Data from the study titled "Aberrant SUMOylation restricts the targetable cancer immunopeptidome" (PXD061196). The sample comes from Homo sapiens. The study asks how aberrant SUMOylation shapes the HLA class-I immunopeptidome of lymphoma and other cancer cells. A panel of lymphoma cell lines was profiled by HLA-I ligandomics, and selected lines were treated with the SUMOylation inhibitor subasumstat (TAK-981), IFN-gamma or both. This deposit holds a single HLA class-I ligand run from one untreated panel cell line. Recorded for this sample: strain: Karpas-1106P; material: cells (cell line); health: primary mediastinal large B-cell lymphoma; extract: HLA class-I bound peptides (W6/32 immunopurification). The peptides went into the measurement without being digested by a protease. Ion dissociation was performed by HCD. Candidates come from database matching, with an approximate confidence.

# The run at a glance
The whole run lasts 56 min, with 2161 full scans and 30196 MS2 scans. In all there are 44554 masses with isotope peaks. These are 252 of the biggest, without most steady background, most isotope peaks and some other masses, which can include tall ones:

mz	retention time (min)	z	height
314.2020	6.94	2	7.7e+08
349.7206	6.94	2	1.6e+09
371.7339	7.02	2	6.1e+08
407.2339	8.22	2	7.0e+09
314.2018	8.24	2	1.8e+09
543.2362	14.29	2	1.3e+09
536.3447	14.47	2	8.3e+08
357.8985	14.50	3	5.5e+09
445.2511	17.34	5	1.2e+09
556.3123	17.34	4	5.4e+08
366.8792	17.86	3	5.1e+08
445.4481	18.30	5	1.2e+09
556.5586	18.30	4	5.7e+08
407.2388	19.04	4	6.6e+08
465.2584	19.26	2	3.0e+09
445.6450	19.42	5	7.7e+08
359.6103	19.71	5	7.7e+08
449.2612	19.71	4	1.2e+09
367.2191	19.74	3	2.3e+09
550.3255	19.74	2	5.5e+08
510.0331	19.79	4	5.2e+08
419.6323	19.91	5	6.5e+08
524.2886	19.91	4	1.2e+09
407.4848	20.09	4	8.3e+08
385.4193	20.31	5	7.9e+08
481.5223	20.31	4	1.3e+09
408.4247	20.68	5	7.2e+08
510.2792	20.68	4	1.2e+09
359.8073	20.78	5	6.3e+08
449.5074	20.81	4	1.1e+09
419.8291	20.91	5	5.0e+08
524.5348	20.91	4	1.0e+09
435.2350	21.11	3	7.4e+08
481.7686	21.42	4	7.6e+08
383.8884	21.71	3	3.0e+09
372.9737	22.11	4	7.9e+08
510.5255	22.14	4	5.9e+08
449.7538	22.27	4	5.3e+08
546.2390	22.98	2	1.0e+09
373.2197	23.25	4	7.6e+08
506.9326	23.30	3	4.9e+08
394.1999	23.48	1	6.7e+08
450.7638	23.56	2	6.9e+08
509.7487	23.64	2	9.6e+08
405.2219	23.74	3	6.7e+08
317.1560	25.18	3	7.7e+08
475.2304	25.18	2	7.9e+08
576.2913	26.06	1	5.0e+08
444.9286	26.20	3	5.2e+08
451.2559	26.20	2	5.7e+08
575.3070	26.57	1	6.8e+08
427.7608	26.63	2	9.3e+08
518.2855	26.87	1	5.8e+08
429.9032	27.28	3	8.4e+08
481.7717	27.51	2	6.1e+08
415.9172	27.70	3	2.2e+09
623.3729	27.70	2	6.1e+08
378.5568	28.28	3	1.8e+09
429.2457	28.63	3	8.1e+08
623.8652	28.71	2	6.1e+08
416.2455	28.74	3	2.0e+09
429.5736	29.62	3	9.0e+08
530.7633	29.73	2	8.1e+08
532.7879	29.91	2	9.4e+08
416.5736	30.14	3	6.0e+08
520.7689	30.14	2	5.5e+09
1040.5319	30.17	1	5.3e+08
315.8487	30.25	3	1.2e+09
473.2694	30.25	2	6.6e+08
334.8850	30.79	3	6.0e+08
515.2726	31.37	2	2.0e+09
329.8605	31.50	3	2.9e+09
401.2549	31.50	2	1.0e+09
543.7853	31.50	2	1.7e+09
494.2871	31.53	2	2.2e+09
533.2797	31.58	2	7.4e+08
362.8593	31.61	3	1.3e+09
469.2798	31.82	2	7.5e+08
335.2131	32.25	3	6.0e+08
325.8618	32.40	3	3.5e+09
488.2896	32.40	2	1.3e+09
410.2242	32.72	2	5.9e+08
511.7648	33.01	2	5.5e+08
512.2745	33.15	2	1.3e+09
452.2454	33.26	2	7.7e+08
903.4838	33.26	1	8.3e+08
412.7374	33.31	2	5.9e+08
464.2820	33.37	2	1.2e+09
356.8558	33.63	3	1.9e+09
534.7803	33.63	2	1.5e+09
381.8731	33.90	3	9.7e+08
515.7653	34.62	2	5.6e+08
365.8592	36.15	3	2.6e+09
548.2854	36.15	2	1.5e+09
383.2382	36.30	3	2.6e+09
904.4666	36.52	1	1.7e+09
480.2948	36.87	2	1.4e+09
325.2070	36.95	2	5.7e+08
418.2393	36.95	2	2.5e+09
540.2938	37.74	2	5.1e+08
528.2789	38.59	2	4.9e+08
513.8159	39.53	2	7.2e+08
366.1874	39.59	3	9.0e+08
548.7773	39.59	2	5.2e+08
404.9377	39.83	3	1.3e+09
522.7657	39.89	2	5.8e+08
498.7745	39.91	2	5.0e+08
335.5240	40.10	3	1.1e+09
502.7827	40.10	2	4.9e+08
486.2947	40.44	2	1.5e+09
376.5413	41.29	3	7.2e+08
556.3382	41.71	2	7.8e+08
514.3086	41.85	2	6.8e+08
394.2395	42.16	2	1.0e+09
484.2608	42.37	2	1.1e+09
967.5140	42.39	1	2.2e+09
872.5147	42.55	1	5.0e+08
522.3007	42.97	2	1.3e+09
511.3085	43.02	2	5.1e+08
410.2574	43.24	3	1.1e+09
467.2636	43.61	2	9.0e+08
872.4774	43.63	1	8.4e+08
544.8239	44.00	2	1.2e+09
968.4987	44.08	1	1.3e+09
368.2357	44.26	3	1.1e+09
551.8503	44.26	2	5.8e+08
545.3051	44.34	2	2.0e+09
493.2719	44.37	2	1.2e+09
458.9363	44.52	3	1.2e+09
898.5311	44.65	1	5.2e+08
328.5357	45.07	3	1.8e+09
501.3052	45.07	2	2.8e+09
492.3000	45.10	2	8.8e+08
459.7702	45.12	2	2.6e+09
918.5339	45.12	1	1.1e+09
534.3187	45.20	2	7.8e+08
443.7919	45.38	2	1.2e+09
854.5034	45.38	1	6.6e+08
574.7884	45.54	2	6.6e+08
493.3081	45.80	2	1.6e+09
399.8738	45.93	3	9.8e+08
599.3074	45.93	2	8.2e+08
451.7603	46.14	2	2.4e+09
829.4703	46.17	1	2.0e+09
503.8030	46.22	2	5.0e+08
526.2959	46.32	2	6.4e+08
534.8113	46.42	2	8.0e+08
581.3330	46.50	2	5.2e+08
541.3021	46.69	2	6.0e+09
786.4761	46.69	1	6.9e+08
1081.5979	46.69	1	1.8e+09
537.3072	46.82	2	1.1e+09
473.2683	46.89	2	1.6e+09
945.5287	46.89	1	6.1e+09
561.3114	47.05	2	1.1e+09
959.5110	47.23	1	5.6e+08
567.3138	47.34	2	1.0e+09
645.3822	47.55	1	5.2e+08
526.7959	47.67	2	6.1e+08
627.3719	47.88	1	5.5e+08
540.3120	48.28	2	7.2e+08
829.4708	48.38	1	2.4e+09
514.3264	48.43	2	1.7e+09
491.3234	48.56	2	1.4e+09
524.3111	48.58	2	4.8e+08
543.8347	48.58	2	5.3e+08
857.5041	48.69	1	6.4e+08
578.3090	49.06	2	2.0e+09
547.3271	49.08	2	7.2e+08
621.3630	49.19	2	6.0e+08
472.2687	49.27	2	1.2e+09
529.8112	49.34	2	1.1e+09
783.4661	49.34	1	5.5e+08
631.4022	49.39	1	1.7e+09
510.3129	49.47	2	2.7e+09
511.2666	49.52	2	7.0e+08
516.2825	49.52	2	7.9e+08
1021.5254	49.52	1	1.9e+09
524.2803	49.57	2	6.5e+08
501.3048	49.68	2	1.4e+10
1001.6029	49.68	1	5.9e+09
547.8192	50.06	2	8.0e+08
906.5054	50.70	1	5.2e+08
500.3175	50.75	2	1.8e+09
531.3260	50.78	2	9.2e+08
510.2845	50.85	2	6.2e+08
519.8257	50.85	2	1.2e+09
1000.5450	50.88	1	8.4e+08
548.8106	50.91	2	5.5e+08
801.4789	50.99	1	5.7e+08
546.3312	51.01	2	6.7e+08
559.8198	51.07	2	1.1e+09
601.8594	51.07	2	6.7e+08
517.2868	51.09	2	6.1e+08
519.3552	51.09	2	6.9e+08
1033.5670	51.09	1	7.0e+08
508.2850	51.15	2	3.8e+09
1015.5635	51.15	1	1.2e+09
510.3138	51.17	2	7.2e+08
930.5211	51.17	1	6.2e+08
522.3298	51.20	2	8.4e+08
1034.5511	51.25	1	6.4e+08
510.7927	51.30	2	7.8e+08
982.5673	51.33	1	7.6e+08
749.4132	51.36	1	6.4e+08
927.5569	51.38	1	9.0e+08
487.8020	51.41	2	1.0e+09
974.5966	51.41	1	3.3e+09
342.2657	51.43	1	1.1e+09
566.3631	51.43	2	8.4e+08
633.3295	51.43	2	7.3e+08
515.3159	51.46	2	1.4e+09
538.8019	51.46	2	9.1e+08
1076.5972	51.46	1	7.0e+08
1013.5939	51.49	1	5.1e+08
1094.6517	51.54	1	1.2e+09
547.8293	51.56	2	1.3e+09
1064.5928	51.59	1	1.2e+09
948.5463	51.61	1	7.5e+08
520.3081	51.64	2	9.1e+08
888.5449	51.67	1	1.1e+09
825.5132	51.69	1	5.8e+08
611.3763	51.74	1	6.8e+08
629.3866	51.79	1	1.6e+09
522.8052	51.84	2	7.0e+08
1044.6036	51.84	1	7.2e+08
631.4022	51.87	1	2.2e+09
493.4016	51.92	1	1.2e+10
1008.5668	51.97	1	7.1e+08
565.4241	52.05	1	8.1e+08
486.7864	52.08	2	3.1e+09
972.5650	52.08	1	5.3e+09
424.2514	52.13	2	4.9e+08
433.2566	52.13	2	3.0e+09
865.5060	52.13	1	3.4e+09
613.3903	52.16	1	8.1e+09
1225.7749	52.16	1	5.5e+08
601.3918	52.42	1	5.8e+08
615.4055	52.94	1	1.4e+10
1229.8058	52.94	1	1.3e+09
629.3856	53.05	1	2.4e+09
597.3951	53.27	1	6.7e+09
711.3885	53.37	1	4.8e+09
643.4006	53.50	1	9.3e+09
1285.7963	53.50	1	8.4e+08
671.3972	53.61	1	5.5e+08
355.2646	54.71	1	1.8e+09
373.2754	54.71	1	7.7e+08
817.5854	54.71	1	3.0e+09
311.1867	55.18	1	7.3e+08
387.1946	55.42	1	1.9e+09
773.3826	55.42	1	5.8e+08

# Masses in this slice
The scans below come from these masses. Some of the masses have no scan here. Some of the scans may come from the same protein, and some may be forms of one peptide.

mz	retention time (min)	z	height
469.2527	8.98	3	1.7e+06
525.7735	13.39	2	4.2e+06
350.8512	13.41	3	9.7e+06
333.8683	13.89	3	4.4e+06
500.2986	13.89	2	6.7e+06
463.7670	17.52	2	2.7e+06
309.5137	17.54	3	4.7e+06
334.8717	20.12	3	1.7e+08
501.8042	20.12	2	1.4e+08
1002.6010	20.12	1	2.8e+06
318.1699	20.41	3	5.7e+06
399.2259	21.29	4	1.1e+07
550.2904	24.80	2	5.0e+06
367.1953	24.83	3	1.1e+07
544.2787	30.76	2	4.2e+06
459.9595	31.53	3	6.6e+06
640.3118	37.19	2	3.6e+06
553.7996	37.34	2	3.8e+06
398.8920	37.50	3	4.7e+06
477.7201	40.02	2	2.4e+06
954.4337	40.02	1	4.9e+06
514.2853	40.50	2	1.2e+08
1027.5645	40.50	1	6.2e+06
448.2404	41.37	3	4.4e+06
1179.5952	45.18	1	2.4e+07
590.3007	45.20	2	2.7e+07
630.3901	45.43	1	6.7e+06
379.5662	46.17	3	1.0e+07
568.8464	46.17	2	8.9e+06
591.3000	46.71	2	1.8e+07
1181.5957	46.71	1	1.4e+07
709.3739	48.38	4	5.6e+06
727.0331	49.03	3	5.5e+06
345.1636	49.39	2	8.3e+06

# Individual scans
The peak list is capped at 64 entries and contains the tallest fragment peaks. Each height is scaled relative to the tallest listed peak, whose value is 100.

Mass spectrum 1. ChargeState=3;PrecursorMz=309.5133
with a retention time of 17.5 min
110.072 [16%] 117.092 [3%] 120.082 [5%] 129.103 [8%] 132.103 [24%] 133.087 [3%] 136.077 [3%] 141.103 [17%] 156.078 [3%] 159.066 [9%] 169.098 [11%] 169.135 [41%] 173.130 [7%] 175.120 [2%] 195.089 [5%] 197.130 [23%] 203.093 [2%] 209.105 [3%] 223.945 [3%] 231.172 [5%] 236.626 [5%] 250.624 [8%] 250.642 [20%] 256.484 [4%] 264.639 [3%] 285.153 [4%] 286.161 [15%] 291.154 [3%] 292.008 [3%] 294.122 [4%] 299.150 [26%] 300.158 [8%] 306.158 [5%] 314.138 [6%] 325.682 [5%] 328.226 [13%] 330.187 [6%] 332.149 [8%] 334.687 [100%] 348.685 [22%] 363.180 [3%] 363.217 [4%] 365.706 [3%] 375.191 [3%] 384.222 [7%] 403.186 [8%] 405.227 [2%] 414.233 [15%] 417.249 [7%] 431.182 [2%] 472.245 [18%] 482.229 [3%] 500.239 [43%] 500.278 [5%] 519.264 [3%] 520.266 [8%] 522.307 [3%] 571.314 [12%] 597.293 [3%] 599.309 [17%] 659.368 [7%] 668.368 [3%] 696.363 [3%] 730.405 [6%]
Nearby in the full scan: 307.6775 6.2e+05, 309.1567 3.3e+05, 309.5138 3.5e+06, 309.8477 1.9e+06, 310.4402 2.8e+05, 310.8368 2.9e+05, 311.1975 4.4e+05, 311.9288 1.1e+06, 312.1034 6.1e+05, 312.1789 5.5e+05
Marked peaks:
y1 +I 132.103
y2 +V 231.172
y3 +P 328.226
y5 +GH 522.307
y6 +H 659.368
y6^2 330.187
y7 +A 730.405
y7^2 365.706
y8^2 +P 414.233
b2 +VP 197.130
b4 +AH 405.227
b6 +GH 599.309
b6^2 300.158
b7 +P 696.363
b7^2 348.685
b6-18^2 291.154
a2 169.135
a6 571.314
a7 668.368
int(PAH) 306.158
int(HGH) 332.149
int(PAHG) 363.180
int(AHGH) 403.186
int(PAHGH) 500.239
int(PAHGHP) 597.293
Imm-H 110.072
Sequence: VPAHGHPVI (very strong)
Source protein: Something about silencing protein 10 (UTP3, Q9NQZ2)

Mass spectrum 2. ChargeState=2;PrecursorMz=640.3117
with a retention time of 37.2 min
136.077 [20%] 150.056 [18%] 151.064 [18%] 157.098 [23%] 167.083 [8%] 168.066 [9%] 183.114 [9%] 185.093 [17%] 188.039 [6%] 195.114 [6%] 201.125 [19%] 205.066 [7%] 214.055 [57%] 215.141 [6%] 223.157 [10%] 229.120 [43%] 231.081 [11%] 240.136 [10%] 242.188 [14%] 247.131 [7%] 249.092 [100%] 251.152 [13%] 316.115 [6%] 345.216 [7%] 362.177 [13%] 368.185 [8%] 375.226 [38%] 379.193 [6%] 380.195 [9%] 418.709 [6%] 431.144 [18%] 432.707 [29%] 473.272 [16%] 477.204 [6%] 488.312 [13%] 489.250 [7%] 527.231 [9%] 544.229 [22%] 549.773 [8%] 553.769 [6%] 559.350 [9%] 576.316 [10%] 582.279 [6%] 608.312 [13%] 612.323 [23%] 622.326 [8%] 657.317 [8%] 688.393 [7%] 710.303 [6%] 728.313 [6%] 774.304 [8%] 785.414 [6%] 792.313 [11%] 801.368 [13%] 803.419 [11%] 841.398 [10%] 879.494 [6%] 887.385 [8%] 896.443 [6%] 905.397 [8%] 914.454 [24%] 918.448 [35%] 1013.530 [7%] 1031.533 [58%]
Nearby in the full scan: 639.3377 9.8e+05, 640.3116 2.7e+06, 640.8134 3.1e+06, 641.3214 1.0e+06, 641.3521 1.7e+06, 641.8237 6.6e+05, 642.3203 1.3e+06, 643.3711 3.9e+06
Marked peaks:
y2 +EV 247.131
y3 +K 375.226
y4 +L 488.312
y5 +A 559.350
y6 +E 688.393
y7 +D 803.419
y8 +D 918.448
y9 +I 1031.533
b2 +TM(ox) 249.092
b3 +I 362.177
b4 +D 477.204
b7 +DEA 792.313
b8 +L 905.397
y2-18 229.120
y7-18 785.414
y9-18 1013.530
b2-64 185.093
b2-18 231.081
b7-64 728.313
b7-18 774.304
b8-64 841.398
b8-18 887.385
prec-64^2 608.312
int(LK) 242.188
int(DEA) 316.115
int(DDEA) 431.144
Sequence: TM(ox)IDDEALKEV (very strong)
Source protein: 5'-AMP-activated protein kinase catalytic subunit alpha-1 (PRKAA1, Q13131)

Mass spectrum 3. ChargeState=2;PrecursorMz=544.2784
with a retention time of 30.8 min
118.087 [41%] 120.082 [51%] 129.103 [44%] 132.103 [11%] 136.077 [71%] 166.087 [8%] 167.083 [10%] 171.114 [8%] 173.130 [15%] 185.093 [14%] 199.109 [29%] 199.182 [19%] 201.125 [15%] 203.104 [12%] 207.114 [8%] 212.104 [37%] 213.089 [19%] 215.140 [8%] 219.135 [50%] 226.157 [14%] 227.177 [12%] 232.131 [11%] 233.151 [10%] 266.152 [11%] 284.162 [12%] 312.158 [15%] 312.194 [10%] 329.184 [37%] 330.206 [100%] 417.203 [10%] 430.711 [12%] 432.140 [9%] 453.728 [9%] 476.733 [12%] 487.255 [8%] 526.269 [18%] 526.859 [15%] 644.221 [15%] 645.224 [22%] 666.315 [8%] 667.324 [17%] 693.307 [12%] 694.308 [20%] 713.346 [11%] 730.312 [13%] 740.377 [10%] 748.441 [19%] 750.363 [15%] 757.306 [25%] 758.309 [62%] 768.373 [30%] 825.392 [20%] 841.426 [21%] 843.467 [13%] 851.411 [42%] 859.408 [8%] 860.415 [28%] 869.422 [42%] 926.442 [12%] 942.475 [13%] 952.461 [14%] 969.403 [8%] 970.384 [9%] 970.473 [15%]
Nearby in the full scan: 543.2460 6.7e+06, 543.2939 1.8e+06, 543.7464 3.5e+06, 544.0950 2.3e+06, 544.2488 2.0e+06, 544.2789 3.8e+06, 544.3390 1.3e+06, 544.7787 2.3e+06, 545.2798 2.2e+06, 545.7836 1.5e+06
Marked peaks:
y1 +V 118.087
y2 +T 219.135
b5 667.324
b6 +T 768.373
b7 +T 869.422
b8 +T 970.473
y2-18 201.125
b6-18 750.363
b7-18 851.411
b8-18 952.461
b8-18^2 476.733
a2 207.114
a6 740.377
a7 841.426
a8 942.475
Imm-F 120.082
Imm-Y 136.077
Sequence: YAREFTTTV (very strong)
Source protein: Alanyl-tRNA editing protein Aarsd1 (AARSD1, Q9BTE6)

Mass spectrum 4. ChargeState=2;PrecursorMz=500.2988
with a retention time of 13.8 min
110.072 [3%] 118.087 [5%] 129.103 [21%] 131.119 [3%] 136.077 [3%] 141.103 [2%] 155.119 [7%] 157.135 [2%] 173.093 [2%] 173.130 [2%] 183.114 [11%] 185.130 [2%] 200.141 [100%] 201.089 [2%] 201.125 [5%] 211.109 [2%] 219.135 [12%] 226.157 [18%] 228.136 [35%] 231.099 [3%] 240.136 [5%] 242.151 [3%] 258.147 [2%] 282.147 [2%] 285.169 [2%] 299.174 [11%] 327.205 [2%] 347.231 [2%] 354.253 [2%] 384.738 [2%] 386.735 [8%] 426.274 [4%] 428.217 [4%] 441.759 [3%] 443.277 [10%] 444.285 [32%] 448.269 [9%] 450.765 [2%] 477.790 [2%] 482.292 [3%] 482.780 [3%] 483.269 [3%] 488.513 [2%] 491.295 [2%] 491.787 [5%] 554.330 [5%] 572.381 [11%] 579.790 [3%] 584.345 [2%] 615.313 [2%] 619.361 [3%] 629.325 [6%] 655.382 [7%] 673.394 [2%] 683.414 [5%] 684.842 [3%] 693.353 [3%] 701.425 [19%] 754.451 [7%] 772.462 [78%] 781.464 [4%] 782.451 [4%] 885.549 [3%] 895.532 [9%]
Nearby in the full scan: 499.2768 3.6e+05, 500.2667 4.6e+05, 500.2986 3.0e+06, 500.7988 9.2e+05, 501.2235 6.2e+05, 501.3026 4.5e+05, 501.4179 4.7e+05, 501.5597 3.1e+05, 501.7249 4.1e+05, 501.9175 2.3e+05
Marked peaks:
y1 +V 118.087
y2 +T 219.135
y3 +K 347.231
y4 +P 444.285
y5 +K 572.381
y6 +E 701.425
y7 +A 772.462
y7^2 386.735
y8 +L 885.549
y8^2 443.277
b2 +NL 228.136
b3 +A 299.174
b4 +E 428.217
b7 +KPK 781.464
b8^2 +T 441.759
y2-18 201.125
y4-18 426.274
y6-18 683.414
y7-18 754.451
b2-17 211.109
b3-17 282.147
a2 200.141
prec-18^2 491.295
prec-17^2 491.787
int(LA-28) 157.135
int(AE-28) 173.093
int(LA) 185.130
int(AE) 201.089
int(KP) 226.157
int(EK-18) 240.136
int(EK) 258.147
int(PKT) 327.205
int(KPK) 354.253
Sequence: NLAEKPKTV (very strong)
Source protein: Proteasome adapter and scaffold protein ECM29 (ECPAS, Q5VYK3)

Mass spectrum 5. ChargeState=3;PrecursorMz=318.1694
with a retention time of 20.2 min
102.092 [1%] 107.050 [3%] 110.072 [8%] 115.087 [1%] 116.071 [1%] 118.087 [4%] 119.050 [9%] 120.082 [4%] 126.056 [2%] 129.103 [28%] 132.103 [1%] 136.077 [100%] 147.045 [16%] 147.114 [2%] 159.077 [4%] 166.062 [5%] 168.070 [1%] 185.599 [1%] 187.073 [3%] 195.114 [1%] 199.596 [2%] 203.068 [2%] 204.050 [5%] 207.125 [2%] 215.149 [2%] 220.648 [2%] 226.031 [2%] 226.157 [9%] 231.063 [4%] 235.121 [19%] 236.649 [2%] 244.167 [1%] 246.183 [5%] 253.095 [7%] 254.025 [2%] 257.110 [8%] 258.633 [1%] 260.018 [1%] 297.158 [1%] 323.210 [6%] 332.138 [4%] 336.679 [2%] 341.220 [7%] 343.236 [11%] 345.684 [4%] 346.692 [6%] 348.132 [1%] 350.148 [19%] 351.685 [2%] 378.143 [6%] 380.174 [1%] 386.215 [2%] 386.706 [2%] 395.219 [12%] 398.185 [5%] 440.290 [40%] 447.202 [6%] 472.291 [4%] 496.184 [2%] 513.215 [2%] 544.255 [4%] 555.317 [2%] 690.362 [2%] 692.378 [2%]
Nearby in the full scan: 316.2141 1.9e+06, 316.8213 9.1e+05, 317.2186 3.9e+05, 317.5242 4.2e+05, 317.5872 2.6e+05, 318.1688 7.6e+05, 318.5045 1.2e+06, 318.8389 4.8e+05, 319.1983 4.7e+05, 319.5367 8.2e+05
Marked peaks:
y1 +V 118.087
y2 +K 246.183
y3 +P 343.236
y4 +P 440.290
y4^2 220.648
y5 +D 555.317
y6 +H 692.378
y6^2 346.692
y7^2 +P 395.219
b3 +YPH 398.185
b3^2 199.596
b4 +D 513.215
b4^2 257.110
y7-18^2 386.215
y7-17^2 386.706
b3-18 380.174
int(PP) 195.114
int(PH-28) 207.125
int(PK) 226.157
int(PH) 235.121
int(HD) 253.095
int(PPK) 323.210
int(PHD) 350.148
int(PHDP) 447.202
int(PHDPP) 544.255
Imm-H 110.072
Imm-Y 136.077
Sequence: YPHDPPKV (very strong)
Source protein: NEDD8-conjugating enzyme Ubc12 (UBE2M, P61081)

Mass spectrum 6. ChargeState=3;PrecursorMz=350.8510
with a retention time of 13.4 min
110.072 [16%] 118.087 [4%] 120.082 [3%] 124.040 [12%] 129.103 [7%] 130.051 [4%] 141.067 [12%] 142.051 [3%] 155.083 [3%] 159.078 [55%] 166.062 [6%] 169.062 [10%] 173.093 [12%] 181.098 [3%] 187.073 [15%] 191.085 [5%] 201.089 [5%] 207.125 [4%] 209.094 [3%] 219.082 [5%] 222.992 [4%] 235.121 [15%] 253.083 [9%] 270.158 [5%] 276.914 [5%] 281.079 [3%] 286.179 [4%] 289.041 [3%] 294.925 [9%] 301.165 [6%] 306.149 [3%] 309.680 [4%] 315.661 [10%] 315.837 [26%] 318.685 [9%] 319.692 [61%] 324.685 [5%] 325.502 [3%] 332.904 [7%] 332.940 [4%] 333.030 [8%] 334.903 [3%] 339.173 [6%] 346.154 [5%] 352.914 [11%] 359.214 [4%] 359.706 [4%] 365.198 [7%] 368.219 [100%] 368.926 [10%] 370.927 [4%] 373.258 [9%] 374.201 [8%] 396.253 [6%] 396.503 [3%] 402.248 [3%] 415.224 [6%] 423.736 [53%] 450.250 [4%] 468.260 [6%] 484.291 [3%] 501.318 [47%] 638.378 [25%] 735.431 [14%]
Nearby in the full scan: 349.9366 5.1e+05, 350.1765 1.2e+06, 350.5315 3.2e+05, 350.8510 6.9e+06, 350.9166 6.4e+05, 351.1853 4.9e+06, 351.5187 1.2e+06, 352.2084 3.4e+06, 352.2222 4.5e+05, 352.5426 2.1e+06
Marked peaks:
y1 +V 118.087
y3 +RV 373.258
y4 +Q 501.318
y5 +H 638.378
y5^2 319.692
y6 +P 735.431
y6^2 368.219
y8^2 +AE 468.260
b2 +DA 187.073
y4-17 484.291
y6-17^2 359.706
y7-18^2 423.736
b2-18 169.062
a2 159.078
int(AE-28) 173.093
int(AE) 201.089
int(PH-28) 207.125
int(PH) 235.121
Imm-H 110.072
Sequence: DAEPHQRVV (very strong)
Source protein: EKC/KEOPS complex subunit LAGE3 (LAGE3, Q14657)

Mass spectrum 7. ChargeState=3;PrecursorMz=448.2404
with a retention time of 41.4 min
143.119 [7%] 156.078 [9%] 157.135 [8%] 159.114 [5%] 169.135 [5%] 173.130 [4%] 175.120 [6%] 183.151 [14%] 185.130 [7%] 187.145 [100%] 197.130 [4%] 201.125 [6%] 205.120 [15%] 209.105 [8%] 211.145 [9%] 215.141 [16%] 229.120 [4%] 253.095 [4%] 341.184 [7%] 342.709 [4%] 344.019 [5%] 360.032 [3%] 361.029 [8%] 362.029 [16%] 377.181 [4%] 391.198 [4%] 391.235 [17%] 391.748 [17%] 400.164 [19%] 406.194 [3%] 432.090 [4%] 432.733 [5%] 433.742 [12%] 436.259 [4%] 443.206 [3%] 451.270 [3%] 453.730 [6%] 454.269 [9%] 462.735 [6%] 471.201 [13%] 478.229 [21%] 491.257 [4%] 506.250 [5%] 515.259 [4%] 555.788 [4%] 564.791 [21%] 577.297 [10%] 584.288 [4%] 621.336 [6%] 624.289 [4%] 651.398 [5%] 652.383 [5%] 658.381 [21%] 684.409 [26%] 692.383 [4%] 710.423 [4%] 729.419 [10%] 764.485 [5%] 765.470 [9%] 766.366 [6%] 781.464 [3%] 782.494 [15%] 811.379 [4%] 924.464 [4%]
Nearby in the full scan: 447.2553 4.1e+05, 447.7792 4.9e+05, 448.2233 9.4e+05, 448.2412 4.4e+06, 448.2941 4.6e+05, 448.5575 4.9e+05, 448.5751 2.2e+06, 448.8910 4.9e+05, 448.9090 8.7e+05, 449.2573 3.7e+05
Marked peaks:
y2 +SV 205.120
y6 658.381
y7 +A 729.419
y8^2 +H 433.742
y9^2 +D 491.257
y10^2 +F 564.791
y11^2 +L 621.336
b2 +TL 215.141
y10-18^2 555.788
b2-18 197.130
a2 187.145
int(PDK) 341.184
int(FDH) 400.164
int(PDKL) 454.269
int(FDHA) 471.201
Sequence: TLFDHAPDKLSV (very strong)
Source protein: Beta-parvin (PARVB, Q9HBI1)

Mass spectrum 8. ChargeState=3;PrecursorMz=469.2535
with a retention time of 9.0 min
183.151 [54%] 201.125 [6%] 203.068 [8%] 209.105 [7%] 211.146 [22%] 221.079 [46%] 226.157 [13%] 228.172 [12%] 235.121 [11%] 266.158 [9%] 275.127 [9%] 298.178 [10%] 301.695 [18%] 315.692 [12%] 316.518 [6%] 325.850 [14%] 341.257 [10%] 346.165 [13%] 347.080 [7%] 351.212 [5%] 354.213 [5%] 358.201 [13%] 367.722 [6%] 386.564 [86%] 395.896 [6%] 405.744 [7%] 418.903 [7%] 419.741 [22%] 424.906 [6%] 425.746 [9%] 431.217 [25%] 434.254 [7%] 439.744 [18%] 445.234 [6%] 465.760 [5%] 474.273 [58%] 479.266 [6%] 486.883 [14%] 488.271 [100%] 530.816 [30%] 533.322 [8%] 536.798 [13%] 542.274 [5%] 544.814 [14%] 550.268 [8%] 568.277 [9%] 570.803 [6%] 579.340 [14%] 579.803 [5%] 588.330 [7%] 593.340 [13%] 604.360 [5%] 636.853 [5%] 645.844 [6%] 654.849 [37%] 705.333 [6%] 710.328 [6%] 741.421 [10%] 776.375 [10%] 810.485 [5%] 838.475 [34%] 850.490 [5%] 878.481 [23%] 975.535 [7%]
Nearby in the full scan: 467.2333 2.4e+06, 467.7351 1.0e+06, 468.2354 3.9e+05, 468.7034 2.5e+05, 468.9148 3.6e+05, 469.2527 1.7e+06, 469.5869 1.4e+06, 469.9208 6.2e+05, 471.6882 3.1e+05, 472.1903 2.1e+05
Marked peaks:
y2 +SD 221.079
y4 +PI 431.217
y5 +H 568.277
y6 +H 705.333
y7 +A 776.375
y10^2 +AHV 542.274
y12^2 +PK 654.849
b5^2 266.158
b6^2 +V 315.692
b7^2 +A 351.212
b8 +H 838.475
b8^2 419.741
b9 +H 975.535
b9^2 488.271
b10^2 +P 536.798
b11^2 +I 593.340
b12^2 +S 636.853
y2-18 203.068
y5-18 550.268
y12-18^2 645.844
b9-18^2 479.266
a8 810.485
int(PIS) 298.178
int(AHH) 346.165
int(PKAH) 434.254
int(HVAH) 445.234
int(PKAHV) 533.322
int(PKAHVA) 604.360
Sequence: PPKAHVAHHPISD (very strong)
Source protein: HLA class I histocompatibility antigen, alpha chain F (HLA-F, P30511)

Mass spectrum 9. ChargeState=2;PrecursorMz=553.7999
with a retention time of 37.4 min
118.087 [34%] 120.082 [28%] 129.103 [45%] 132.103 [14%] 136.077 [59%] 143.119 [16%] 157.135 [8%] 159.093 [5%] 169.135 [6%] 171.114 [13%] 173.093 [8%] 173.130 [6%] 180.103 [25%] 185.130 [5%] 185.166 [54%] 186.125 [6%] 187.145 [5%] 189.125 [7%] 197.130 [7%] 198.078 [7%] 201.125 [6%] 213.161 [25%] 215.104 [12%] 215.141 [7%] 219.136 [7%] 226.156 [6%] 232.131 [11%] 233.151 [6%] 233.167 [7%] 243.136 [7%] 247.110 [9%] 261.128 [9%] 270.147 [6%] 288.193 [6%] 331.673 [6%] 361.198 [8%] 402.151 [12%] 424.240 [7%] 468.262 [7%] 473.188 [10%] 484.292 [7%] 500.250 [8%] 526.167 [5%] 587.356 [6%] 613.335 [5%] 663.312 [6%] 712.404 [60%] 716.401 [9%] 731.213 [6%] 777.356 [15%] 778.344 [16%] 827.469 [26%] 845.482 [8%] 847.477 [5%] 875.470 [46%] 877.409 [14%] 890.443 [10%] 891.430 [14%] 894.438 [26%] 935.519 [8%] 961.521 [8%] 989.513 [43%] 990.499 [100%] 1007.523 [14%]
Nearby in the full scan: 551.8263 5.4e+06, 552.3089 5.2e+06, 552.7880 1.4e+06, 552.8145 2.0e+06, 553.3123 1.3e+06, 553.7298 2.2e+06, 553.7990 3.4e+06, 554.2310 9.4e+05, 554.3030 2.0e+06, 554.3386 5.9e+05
Marked peaks:
y1 +V 118.087
y2 +N 232.131
y7 894.438
y8 +L 1007.523
b2 +VL 213.161
b4 +DR 484.292
b6 +ID 712.404
b7 +Y 875.470
b8 +N 989.513
y2-17 215.104
y7-17 877.409
y8-17 990.499
a2 185.166
a7 847.477
a8 961.521
int(DRID) 500.250
Imm-Y 136.077
Sequence: VLDRIDYNV (strong)
Source protein: Syntaxin-16 (STX16, O14662)

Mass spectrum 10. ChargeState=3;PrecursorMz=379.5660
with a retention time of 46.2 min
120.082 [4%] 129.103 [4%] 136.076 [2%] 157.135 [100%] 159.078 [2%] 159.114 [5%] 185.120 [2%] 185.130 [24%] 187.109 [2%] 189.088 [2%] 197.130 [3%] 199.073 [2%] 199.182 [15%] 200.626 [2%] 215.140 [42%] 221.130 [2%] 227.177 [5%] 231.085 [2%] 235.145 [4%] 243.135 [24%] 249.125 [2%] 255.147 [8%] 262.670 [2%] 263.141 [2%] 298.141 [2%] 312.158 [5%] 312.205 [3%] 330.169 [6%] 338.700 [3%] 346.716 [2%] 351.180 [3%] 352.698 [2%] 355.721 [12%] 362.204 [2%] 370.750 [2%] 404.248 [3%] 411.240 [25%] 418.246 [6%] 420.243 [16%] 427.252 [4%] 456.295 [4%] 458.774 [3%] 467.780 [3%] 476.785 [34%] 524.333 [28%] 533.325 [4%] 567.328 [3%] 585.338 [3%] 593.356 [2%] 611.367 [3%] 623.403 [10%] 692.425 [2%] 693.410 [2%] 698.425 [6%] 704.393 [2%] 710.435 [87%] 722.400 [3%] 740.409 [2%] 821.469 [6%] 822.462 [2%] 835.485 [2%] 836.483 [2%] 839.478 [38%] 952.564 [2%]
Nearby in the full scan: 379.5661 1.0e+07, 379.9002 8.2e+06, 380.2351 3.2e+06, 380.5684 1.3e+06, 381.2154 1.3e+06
Marked peaks:
y2 +HV 255.147
y4 +LR 524.333
y4^2 262.670
y5 +V 623.403
y5^2 312.205
y6 +S 710.435
y6^2 355.721
y7 +E 839.478
y7^2 420.243
y8 +L 952.564
y8^2 476.785
y9^2 +L 533.325
b2 +AL 185.130
y6-18 692.425
y6-17 693.410
y6-18^2 346.716
y7-18 821.469
y7-18^2 411.240
y8-18^2 467.780
a2 157.135
int(SV-28) 159.114
int(SV) 187.109
int(LL-28) 199.182
int(LE-28) 215.140
int(LL) 227.177
int(LE) 243.135
int(LES-18) 312.158
int(LES) 330.169
int(SVLR) 456.295
Sequence: ALLESVLRHV (very strong)
Source protein: DENN domain-containing protein 4B (DENND4B, O75064)

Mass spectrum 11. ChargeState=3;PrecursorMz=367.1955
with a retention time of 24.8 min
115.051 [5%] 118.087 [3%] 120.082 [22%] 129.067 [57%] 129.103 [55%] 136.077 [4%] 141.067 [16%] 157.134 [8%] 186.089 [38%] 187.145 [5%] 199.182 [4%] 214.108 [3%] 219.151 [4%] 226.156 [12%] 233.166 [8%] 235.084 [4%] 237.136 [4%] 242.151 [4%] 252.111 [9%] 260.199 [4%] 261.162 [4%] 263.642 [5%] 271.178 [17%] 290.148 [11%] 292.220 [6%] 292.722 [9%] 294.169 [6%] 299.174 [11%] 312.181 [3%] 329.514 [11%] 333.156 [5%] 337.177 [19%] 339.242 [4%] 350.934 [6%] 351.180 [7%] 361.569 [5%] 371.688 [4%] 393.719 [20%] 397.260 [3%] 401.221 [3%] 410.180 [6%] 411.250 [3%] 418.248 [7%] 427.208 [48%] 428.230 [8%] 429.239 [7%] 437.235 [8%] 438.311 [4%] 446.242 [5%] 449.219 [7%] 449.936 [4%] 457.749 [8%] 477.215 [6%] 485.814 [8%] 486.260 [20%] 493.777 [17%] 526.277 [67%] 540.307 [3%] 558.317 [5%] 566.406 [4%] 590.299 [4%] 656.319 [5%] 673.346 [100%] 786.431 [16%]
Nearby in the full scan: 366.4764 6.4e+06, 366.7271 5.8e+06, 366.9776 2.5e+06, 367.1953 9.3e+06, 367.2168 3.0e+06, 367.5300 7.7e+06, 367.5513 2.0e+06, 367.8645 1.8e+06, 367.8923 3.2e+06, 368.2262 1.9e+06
Marked peaks:
y2 +RD 290.148
y3 +H 427.208
y3^2 214.108
y4 +V 526.277
y4^2 263.642
y5 +F 673.346
y5^2 337.177
y6 +L 786.431
y6^2 393.719
y7^2 +A 429.239
y8^2 +G 457.749
y9^2 +G 486.260
b2 +GA 129.067
b3 +G 186.089
y3-17 410.180
y5-17 656.319
int(GG) 115.051
int(LF-28) 233.166
int(VH) 237.136
int(GAL) 242.151
int(LF) 261.162
int(HR) 294.169
int(GGAL) 299.174
int(FVHR) 540.307
Imm-F 120.082
Sequence: GAGGALFVHRD (very strong)
Source protein: NADH dehydrogenase [ubiquinone] flavoprotein 2, mitochondrial (NDUFV2, P19404)

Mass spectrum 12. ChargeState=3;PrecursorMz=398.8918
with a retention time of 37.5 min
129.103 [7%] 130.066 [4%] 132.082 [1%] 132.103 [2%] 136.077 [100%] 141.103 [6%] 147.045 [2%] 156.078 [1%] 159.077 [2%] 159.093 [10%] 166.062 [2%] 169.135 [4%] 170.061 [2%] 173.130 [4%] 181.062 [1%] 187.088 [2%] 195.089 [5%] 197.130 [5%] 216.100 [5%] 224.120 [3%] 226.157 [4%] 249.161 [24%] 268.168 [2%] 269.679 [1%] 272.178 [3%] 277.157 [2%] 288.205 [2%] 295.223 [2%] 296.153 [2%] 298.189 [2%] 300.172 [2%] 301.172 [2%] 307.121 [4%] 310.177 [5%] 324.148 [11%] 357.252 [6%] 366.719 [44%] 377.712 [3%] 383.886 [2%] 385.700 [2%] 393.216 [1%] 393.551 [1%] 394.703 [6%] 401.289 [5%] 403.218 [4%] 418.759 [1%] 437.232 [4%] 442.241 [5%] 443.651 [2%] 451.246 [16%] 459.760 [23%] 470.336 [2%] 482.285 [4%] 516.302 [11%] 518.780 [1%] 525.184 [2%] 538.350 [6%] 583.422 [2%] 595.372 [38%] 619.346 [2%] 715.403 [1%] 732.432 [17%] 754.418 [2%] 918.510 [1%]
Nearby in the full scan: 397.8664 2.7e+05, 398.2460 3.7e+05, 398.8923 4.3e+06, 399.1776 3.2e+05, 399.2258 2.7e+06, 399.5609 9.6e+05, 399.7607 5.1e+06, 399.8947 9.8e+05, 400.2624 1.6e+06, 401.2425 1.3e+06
Marked peaks:
y1 +L 132.103
y2 +R 288.205
y3 +L 401.289
y4 +H 538.350
y4^2 269.679
y5 +G 595.372
y5^2 298.189
y6 +H 732.432
y6^2 366.719
y7 +W 918.510
y7^2 459.760
y8^2 +L 516.302
b2 +YL 277.157
y6-17 715.403
y7-17^2 451.246
a2 249.161
prec-17^3 393.216
int(HG) 195.089
int(LW-28) 272.178
int(WH-28) 296.153
int(LW) 300.172
int(WH) 324.148
int(LWH) 437.232
Imm-Y 136.077
Imm-W 159.093
prec-17^3 13C 393.551
Sequence: YLWHGHLRL (very strong)
Source protein: Ribitol-5-phosphate transferase FKTN (FKTN, O75072)

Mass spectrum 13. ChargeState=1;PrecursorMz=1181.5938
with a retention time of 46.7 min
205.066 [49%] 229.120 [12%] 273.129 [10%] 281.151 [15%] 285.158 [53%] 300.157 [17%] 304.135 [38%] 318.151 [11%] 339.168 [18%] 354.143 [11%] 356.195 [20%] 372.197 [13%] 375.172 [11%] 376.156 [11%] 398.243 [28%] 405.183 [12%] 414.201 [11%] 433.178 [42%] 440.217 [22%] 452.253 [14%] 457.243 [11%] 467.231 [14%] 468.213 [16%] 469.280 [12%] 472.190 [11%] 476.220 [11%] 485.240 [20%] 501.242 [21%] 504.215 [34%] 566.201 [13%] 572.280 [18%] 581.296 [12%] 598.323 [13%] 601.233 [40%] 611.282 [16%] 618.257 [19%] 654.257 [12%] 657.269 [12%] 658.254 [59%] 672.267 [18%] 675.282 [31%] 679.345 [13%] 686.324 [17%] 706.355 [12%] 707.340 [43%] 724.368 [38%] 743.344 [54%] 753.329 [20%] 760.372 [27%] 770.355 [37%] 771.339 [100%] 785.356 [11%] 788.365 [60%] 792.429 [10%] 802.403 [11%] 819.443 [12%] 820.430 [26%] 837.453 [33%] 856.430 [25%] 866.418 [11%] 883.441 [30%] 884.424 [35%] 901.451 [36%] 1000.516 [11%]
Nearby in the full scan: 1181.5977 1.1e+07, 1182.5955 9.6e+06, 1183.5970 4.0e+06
Marked peaks:
y2 +YV 281.151
b2 +GM(ox) 205.066
b3 +V 304.135
b4 +E 433.178
b5 +A 504.215
b6 +N 618.257
b7 +G 675.282
b8 +L 788.365
b9 +I 901.451
b5-64 440.217
b6-17 601.233
b7-64 611.282
b7-18 657.269
b7-17 658.254
b8-64 724.368
b8-18 770.355
b8-17 771.339
b9-64 837.453
b9-18 883.441
b9-17 884.424
b10-64 1000.516
a4 405.183
a5 476.220
a8 760.372
int(VE) 229.120
int(NGL) 285.158
int(VEA) 300.157
int(ANGL) 356.195
int(M(ox)VE) 376.156
int(NGLI) 398.243
int(VEAN) 414.201
Sequence: GM(ox)VEANGLIYV (very strong)
Source protein: Kelch-like protein 7 (KLHL7, Q8IXQ5)

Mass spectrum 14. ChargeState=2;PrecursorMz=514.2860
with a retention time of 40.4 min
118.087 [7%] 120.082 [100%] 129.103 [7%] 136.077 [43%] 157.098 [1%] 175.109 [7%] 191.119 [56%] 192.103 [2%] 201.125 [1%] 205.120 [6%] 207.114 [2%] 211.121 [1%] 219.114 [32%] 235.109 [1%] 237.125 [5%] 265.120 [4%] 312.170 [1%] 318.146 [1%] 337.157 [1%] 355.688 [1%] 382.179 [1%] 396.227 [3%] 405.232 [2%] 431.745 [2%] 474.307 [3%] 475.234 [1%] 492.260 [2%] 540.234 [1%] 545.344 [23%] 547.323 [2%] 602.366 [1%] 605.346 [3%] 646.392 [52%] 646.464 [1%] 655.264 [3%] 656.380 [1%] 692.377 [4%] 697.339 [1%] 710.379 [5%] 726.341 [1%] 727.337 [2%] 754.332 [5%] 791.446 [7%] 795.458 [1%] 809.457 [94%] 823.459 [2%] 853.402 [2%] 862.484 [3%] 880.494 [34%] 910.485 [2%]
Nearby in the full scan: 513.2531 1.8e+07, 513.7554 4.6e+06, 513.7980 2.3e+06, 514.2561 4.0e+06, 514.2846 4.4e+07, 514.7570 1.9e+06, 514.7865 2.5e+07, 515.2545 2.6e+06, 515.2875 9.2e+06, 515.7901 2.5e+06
Marked peaks:
y1 +V 118.087
y2 +S 205.120
y4 +RI 474.307
y5 +A 545.344
y6 +T 646.392
y7 +Y 809.457
y7^2 405.232
y8 +A 880.494
b2 +FA 219.114
b3 +Y 382.179
b6^2 +TAR 355.688
b7 +I 823.459
b8 +S 910.485
y7-18 791.446
y7-18^2 396.227
y8-18 862.484
y8-18^2 431.745
a2 191.119
a7 795.458
int(IS) 201.125
int(AY-28) 207.114
int(AY) 235.109
int(YT-28) 237.125
int(YT) 265.120
int(YTAR) 492.260
Imm-F 120.082
Imm-Y 136.077
Sequence: FAYTARISV (very strong)
Source protein: Kelch-like protein 7 (KLHL7, Q8IXQ5)

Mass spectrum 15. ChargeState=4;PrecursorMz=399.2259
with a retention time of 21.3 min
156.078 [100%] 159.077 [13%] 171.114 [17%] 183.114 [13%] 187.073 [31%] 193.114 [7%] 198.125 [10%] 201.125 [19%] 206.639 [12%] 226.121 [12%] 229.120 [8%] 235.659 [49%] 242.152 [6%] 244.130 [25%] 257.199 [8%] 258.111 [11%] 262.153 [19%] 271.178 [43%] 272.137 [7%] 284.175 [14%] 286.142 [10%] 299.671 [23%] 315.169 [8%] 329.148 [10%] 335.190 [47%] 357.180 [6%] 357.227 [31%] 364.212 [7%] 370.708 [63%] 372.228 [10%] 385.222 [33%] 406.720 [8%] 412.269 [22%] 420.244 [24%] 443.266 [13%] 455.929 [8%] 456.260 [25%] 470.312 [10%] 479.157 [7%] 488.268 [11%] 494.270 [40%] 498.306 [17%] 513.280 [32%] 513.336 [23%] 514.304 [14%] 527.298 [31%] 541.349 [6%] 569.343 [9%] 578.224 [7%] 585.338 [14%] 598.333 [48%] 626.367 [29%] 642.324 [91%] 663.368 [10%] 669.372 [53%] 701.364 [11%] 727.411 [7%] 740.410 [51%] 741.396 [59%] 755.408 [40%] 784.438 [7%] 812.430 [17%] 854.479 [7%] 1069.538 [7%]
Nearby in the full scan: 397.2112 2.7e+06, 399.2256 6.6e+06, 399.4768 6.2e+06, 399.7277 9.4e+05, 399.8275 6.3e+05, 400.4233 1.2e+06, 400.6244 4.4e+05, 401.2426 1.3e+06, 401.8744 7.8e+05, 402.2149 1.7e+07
Marked peaks:
y8 854.479
b2 +DL 229.120
b3 +R 385.222
b3^2 193.114
b4 +A 456.260
b6 +VN 669.372
b6^2 335.190
b7 +A 740.410
b7^2 370.708
b8^2 +V 420.244
a2 201.125
a3 357.227
Sequence: DLRAVNAVIQPMGPL (very strong)
Source protein: Endogenous retrovirus group K member 10 Pol protein (ERVK-10, P10266) (or a close relative)

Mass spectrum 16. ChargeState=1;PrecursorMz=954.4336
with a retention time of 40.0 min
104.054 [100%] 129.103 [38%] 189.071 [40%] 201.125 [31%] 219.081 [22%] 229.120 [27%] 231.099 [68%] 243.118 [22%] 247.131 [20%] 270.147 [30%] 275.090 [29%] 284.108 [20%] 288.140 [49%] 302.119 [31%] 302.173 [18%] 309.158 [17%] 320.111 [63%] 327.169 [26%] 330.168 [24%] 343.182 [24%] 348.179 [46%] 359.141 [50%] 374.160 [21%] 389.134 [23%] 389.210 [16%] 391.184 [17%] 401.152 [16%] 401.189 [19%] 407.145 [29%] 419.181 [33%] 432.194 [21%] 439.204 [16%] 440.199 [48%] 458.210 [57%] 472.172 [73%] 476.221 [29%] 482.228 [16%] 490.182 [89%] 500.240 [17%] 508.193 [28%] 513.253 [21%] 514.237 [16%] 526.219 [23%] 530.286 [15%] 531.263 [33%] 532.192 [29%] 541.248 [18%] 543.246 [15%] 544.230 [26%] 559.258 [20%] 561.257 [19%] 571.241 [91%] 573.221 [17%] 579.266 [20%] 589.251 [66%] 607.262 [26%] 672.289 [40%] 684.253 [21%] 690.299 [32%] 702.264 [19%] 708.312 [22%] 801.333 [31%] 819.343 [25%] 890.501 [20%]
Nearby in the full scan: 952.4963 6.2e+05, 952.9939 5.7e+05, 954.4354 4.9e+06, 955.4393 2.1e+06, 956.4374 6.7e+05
Marked peaks:
y2 +EV 247.131
y3 +T 348.179
b2 +GM 189.071
b3 +M 320.111
b4 +S 407.145
b5 +T 508.193
b6 +V 607.262
b7 +T 708.312
y2-18 229.120
y3-18 330.168
y5-18 530.286
b4-18 389.134
b5-18 490.182
b6-18 589.251
b7-18 690.299
b8-18 819.343
a6 579.266
int(TVT) 302.173
Imm-M 104.054
Sequence: GMMSTVTEV (very strong)
Source protein: Proteasome adapter and scaffold protein ECM29 (ECPAS, Q5VYK3)

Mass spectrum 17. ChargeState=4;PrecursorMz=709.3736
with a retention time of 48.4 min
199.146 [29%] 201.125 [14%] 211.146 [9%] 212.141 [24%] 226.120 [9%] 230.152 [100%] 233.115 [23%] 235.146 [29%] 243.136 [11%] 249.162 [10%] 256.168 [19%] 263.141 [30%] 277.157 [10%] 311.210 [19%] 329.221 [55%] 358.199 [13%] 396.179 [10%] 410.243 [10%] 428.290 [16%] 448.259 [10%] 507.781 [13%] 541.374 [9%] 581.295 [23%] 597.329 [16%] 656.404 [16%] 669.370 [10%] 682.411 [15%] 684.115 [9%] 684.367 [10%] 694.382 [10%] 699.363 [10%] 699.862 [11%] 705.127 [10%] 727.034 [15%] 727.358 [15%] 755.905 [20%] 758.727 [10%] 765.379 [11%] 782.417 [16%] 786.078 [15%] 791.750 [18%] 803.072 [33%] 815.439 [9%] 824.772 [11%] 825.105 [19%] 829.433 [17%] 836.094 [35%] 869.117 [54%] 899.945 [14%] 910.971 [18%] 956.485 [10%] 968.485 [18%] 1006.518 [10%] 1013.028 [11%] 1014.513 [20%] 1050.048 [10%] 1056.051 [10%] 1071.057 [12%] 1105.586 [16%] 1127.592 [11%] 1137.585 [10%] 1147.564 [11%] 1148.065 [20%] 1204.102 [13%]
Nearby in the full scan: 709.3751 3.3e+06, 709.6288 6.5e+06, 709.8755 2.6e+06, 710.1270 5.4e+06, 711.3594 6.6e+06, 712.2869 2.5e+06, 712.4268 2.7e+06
Marked peaks:
y2 +VD 233.115
y3 +Y 396.179
y5 +GK 581.295
y6 +L 694.382
y12^2 699.363
y13^2 +L 755.905
y14^2 +F 829.433
y15^2 +Y 910.971
y16^2 +D 968.485
y18^3 +DK 727.034
y19^2 +D 1147.564
y19^3 765.379
y20^2 +L 1204.102
y20^3 803.072
y21^3 +V 836.094
y22^3 +V 869.117
y23^4 +K 684.115
b2 +TK 230.152
b3 +V 329.221
b4 +V 428.290
b5 +L 541.374
b6 +D 656.404
b9^2 +DKD 507.781
b17^2 1014.513
b18^2 +I 1071.057
b19^2 +L 1127.592
b2-18 212.141
b3-18 311.210
int(VV) 199.146
int(YV-28) 235.146
int(YV) 263.141
int(GKYV) 448.259
y23^4 13C 684.367
y12^2 13C 699.862
y19^2 13C 1148.065
Sequence: TKVVLDDKDYFLFRDGDILGKYVD (very strong)
Source protein: 10 kDa heat shock protein, mitochondrial (HSPE1, P61604)

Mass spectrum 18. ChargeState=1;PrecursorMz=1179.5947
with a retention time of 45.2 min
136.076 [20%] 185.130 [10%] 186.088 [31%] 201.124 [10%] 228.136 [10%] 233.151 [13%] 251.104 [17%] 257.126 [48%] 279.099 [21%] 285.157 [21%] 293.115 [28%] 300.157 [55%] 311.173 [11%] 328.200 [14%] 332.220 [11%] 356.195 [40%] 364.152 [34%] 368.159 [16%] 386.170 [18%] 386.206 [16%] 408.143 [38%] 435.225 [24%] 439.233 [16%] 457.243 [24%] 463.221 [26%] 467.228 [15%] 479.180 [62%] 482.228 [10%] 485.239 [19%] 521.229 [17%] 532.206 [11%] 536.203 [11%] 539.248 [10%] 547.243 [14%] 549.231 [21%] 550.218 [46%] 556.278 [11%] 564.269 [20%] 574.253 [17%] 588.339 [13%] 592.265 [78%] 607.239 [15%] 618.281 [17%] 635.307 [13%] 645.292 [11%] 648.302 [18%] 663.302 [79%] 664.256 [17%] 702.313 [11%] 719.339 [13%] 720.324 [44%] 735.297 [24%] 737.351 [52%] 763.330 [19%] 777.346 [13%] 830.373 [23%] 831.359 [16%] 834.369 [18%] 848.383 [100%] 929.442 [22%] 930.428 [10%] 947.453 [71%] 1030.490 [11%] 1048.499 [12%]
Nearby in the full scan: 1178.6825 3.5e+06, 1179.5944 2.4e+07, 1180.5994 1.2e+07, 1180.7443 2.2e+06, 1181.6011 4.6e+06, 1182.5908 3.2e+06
Marked peaks:
y2 +TL 233.151
y3 +V 332.220
y6 +AGQ 588.339
b2 +AL 185.130
b3 +D 300.157
b4 +Y 463.221
b5 +E 592.265
b6 +A 663.302
b7 +G 720.324
b8 +Q 848.383
b9 +V 947.453
b10 +T 1048.499
b5-18 574.253
b6-18 645.292
b7-18 702.313
b8-18 830.373
b8-17 831.359
b9-18 929.442
b9-17 930.428
b10-18 1030.490
a4 435.225
a5 564.269
a6 635.307
int(GQ) 186.088
int(VT) 201.124
int(QV) 228.136
int(DY-28) 251.104
int(AGQ) 257.126
int(DY) 279.099
int(GQV) 285.157
int(YE) 293.115
int(AGQV) 356.195
int(YEA) 364.152
int(EAGQ) 386.170
int(GQVT) 386.206
int(DYE) 408.143
int(DYEA) 479.180
int(LDYE) 521.229
Imm-Y 136.076
Sequence: ALDYEAGQVTL (very strong)
Source protein: E3 ubiquitin-protein ligase TRIM15 (TRIM15, Q9C019)

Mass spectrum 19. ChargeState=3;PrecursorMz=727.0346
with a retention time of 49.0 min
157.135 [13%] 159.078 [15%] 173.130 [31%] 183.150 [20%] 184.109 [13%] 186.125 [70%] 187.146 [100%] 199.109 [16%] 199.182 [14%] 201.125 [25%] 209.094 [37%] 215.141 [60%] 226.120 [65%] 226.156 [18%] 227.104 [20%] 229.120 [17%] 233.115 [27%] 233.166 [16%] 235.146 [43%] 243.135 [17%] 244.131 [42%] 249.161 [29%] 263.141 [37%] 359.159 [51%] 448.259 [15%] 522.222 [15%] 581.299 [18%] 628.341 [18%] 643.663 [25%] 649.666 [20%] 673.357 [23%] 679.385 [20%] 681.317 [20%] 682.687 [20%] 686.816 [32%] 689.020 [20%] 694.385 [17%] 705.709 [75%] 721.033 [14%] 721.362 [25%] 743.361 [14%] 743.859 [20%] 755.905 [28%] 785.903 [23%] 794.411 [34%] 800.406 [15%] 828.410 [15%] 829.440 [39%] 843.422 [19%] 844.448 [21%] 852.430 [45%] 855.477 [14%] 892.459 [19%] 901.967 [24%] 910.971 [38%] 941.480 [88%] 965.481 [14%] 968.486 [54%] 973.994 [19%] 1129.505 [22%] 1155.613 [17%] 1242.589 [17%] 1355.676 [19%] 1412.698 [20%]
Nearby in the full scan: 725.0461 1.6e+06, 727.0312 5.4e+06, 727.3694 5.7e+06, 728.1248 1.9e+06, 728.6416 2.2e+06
Against scan 17, this peptide measures about 655.38 Da lighter. Shared peaks include scan 17's y2, y5, y6, y13^2, y14^2, y15^2 and y16^2. Moved by the same mass, divided by the ion's charge: scan 17's b17^2 to 686.816 (b11^2 here), b18^2 to 743.361 (b12^2 here).
Marked peaks:
y2 +VD 233.115
y5 +GKY 581.299
y6 +L 694.385
y13^2 755.905
y14^2 +F 829.440
y15^2 +Y 910.971
y16^2 +D 968.486
b2 +DK 244.131
b3 +D 359.159
b4 +Y 522.222
b11^2 686.816
b12^2 +I 743.361
b14^2 +LG 828.410
b15^2 +K 892.459
b16^2 +Y 973.994
y15-18^2 901.967
b2-18 226.120
b2-17 227.104
b16-17^2 965.481
prec-18^3 721.033
prec-17^3 721.362
int(GKYV) 448.259
b12^2 13C 743.859
Sequence: DKDYFLFRDGDILGKYVD (very strong)
Source protein: 10 kDa heat shock protein, mitochondrial (HSPE1, P61604)

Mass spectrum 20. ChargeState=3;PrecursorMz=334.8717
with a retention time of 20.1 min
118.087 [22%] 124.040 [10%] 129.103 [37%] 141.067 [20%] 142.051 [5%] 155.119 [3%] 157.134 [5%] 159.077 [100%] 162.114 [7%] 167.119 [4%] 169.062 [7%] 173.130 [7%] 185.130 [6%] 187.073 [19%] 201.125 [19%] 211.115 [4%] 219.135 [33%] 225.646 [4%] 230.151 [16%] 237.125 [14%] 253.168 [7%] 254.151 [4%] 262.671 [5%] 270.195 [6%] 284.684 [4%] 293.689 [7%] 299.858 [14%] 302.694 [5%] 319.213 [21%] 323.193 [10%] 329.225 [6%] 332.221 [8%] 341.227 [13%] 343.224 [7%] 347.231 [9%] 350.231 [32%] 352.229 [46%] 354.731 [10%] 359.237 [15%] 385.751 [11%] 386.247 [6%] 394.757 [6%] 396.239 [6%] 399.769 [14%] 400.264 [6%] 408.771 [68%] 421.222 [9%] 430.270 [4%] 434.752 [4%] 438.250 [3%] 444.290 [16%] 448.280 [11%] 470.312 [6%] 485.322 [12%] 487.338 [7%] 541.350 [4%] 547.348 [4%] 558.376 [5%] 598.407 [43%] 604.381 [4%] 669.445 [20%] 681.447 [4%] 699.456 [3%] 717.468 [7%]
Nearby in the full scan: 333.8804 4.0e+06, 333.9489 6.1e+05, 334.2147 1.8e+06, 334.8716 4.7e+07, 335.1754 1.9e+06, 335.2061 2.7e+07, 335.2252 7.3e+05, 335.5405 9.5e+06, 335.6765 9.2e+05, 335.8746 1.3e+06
Marked peaks:
y1 +V 118.087
y2 +T 219.135
y3 +K 347.231
y4 +T 448.280
y5 +V 547.348
y6^2 +R 352.229
y7^2 +I 408.771
y8^2 +A 444.290
b2 +DA 187.073
y2-18 201.125
y4-18 430.270
y6-18^2 343.224
y7-18^2 399.769
b2-18 169.062
b4-18 438.250
b8-17^2 434.752
a2 159.077
int(AI-28) 157.134
int(AI) 185.130
int(TK) 230.151
int(IR) 270.195
int(IRVT) 470.312
int(RVTK) 485.322
Sequence: DAIRVTKTV (very strong)
Source protein: WD repeat-containing protein 11 (WDR11, Q9BZH6)

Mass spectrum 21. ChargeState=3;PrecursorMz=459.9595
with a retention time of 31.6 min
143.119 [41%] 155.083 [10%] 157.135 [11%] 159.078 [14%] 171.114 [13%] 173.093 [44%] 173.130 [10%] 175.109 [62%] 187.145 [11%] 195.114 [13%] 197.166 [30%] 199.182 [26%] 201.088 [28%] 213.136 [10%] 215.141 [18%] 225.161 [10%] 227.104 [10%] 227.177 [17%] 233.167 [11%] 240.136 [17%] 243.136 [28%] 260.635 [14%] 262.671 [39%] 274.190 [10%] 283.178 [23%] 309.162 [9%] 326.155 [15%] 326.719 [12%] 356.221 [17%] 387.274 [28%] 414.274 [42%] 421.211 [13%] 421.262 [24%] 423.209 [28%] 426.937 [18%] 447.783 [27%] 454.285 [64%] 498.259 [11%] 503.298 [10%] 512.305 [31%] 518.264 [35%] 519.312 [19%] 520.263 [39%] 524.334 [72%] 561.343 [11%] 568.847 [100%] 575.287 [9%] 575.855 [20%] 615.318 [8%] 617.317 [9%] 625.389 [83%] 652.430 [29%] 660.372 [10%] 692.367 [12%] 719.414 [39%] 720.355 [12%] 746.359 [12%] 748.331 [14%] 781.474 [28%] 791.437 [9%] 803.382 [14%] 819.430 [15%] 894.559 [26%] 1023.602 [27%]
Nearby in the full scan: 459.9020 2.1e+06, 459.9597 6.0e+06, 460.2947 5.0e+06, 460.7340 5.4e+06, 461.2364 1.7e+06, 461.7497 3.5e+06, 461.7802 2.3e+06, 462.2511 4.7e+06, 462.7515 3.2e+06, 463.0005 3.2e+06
Marked peaks:
y2 +RV 274.190
y3 +I 387.274
y4 +H 524.334
y4^2 262.671
y5 +K 652.430
y5^2 326.719
y6 +E 781.474
y7 +L 894.559
y7^2 447.783
y8 +E 1023.602
y8^2 512.305
y9^2 +L 568.847
y10^2 +L 625.389
y8-18^2 503.298
b2-17 225.161
prec-17^3 454.285
int(LLE) 356.221
Sequence: KLLELEKHIRV (very strong)
Source protein: 3-keto-steroid reductase/17-beta-hydroxysteroid dehydrogenase 7 (HSD17B7, P56937)

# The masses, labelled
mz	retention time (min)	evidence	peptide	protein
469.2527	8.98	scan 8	PPKAHVAHHPISD	HLA-F
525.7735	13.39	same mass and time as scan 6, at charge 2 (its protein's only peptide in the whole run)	DAEPHQRVV	LAGE3 (rests on one peptide)
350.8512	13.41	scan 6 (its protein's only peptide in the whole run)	DAEPHQRVV	LAGE3 (rests on one peptide)
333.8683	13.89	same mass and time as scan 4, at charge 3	NLAEKPKTV	ECPAS
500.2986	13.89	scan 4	NLAEKPKTV	ECPAS
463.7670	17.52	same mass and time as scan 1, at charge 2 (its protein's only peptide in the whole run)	VPAHGHPVI	UTP3 (rests on one peptide)
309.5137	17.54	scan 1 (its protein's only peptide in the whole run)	VPAHGHPVI	UTP3 (rests on one peptide)
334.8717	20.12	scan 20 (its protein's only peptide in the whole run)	DAIRVTKTV	WDR11 (rests on one peptide)
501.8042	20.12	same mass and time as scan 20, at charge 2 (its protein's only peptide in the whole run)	DAIRVTKTV	WDR11 (rests on one peptide)
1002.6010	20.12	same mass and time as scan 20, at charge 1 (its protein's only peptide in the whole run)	DAIRVTKTV	WDR11 (rests on one peptide)
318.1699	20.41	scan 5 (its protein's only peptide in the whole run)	YPHDPPKV	UBE2M (rests on one peptide)
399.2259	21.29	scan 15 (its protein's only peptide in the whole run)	DLRAVNAVIQPMGPL	ERVK-10 (or a close relative) (rests on one peptide)
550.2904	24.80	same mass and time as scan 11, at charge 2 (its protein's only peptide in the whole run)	GAGGALFVHRD	NDUFV2 (rests on one peptide)
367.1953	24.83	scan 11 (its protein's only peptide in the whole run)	GAGGALFVHRD	NDUFV2 (rests on one peptide)
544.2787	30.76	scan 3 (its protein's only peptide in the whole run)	YAREFTTTV	AARSD1 (rests on one peptide)
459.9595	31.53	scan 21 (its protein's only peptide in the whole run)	KLLELEKHIRV	HSD17B7 (rests on one peptide)
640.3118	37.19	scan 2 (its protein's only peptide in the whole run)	TM(ox)IDDEALKEV	PRKAA1 (rests on one peptide)
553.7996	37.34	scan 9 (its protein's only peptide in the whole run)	VLDRIDYNV	STX16 (rests on one peptide)
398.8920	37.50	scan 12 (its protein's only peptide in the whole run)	YLWHGHLRL	FKTN (rests on one peptide)
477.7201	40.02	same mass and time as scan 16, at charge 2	GMMSTVTEV	ECPAS
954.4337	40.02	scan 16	GMMSTVTEV	ECPAS
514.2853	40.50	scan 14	FAYTARISV	KLHL7
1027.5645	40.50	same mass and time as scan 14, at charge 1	FAYTARISV	KLHL7
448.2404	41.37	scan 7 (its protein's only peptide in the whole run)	TLFDHAPDKLSV	PARVB (rests on one peptide)
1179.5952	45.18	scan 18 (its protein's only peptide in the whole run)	ALDYEAGQVTL	TRIM15 (rests on one peptide)
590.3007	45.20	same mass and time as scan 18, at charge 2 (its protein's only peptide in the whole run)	ALDYEAGQVTL	TRIM15 (rests on one peptide)
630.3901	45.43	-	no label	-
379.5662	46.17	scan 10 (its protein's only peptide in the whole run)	ALLESVLRHV	DENND4B (rests on one peptide)
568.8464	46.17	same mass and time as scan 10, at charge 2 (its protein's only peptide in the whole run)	ALLESVLRHV	DENND4B (rests on one peptide)
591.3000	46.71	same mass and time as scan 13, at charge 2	GM(ox)VEANGLIYV	KLHL7
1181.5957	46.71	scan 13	GM(ox)VEANGLIYV	KLHL7
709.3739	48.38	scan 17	TKVVLDDKDYFLFRDGDILGKYVD	HSPE1
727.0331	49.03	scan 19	DKDYFLFRDGDILGKYVD	HSPE1
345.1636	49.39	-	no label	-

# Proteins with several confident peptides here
- Scans 4 and 16: 2 peptides of Proteasome adapter and scaffold protein ECM29 (ECPAS, Q5VYK3). These scans cover residues 162-170 and 1262-1270 of its 1845 residues.
- Scans 13 and 14: 2 peptides of Kelch-like protein 7 (KLHL7, Q8IXQ5). These scans cover residues 101-109 and 424-434 of its 586 residues.
- Scans 17 and 19: 2 peptides of 10 kDa heat shock protein, mitochondrial (HSPE1, P61604). These scans cover residues 79-102 of its 102 residues.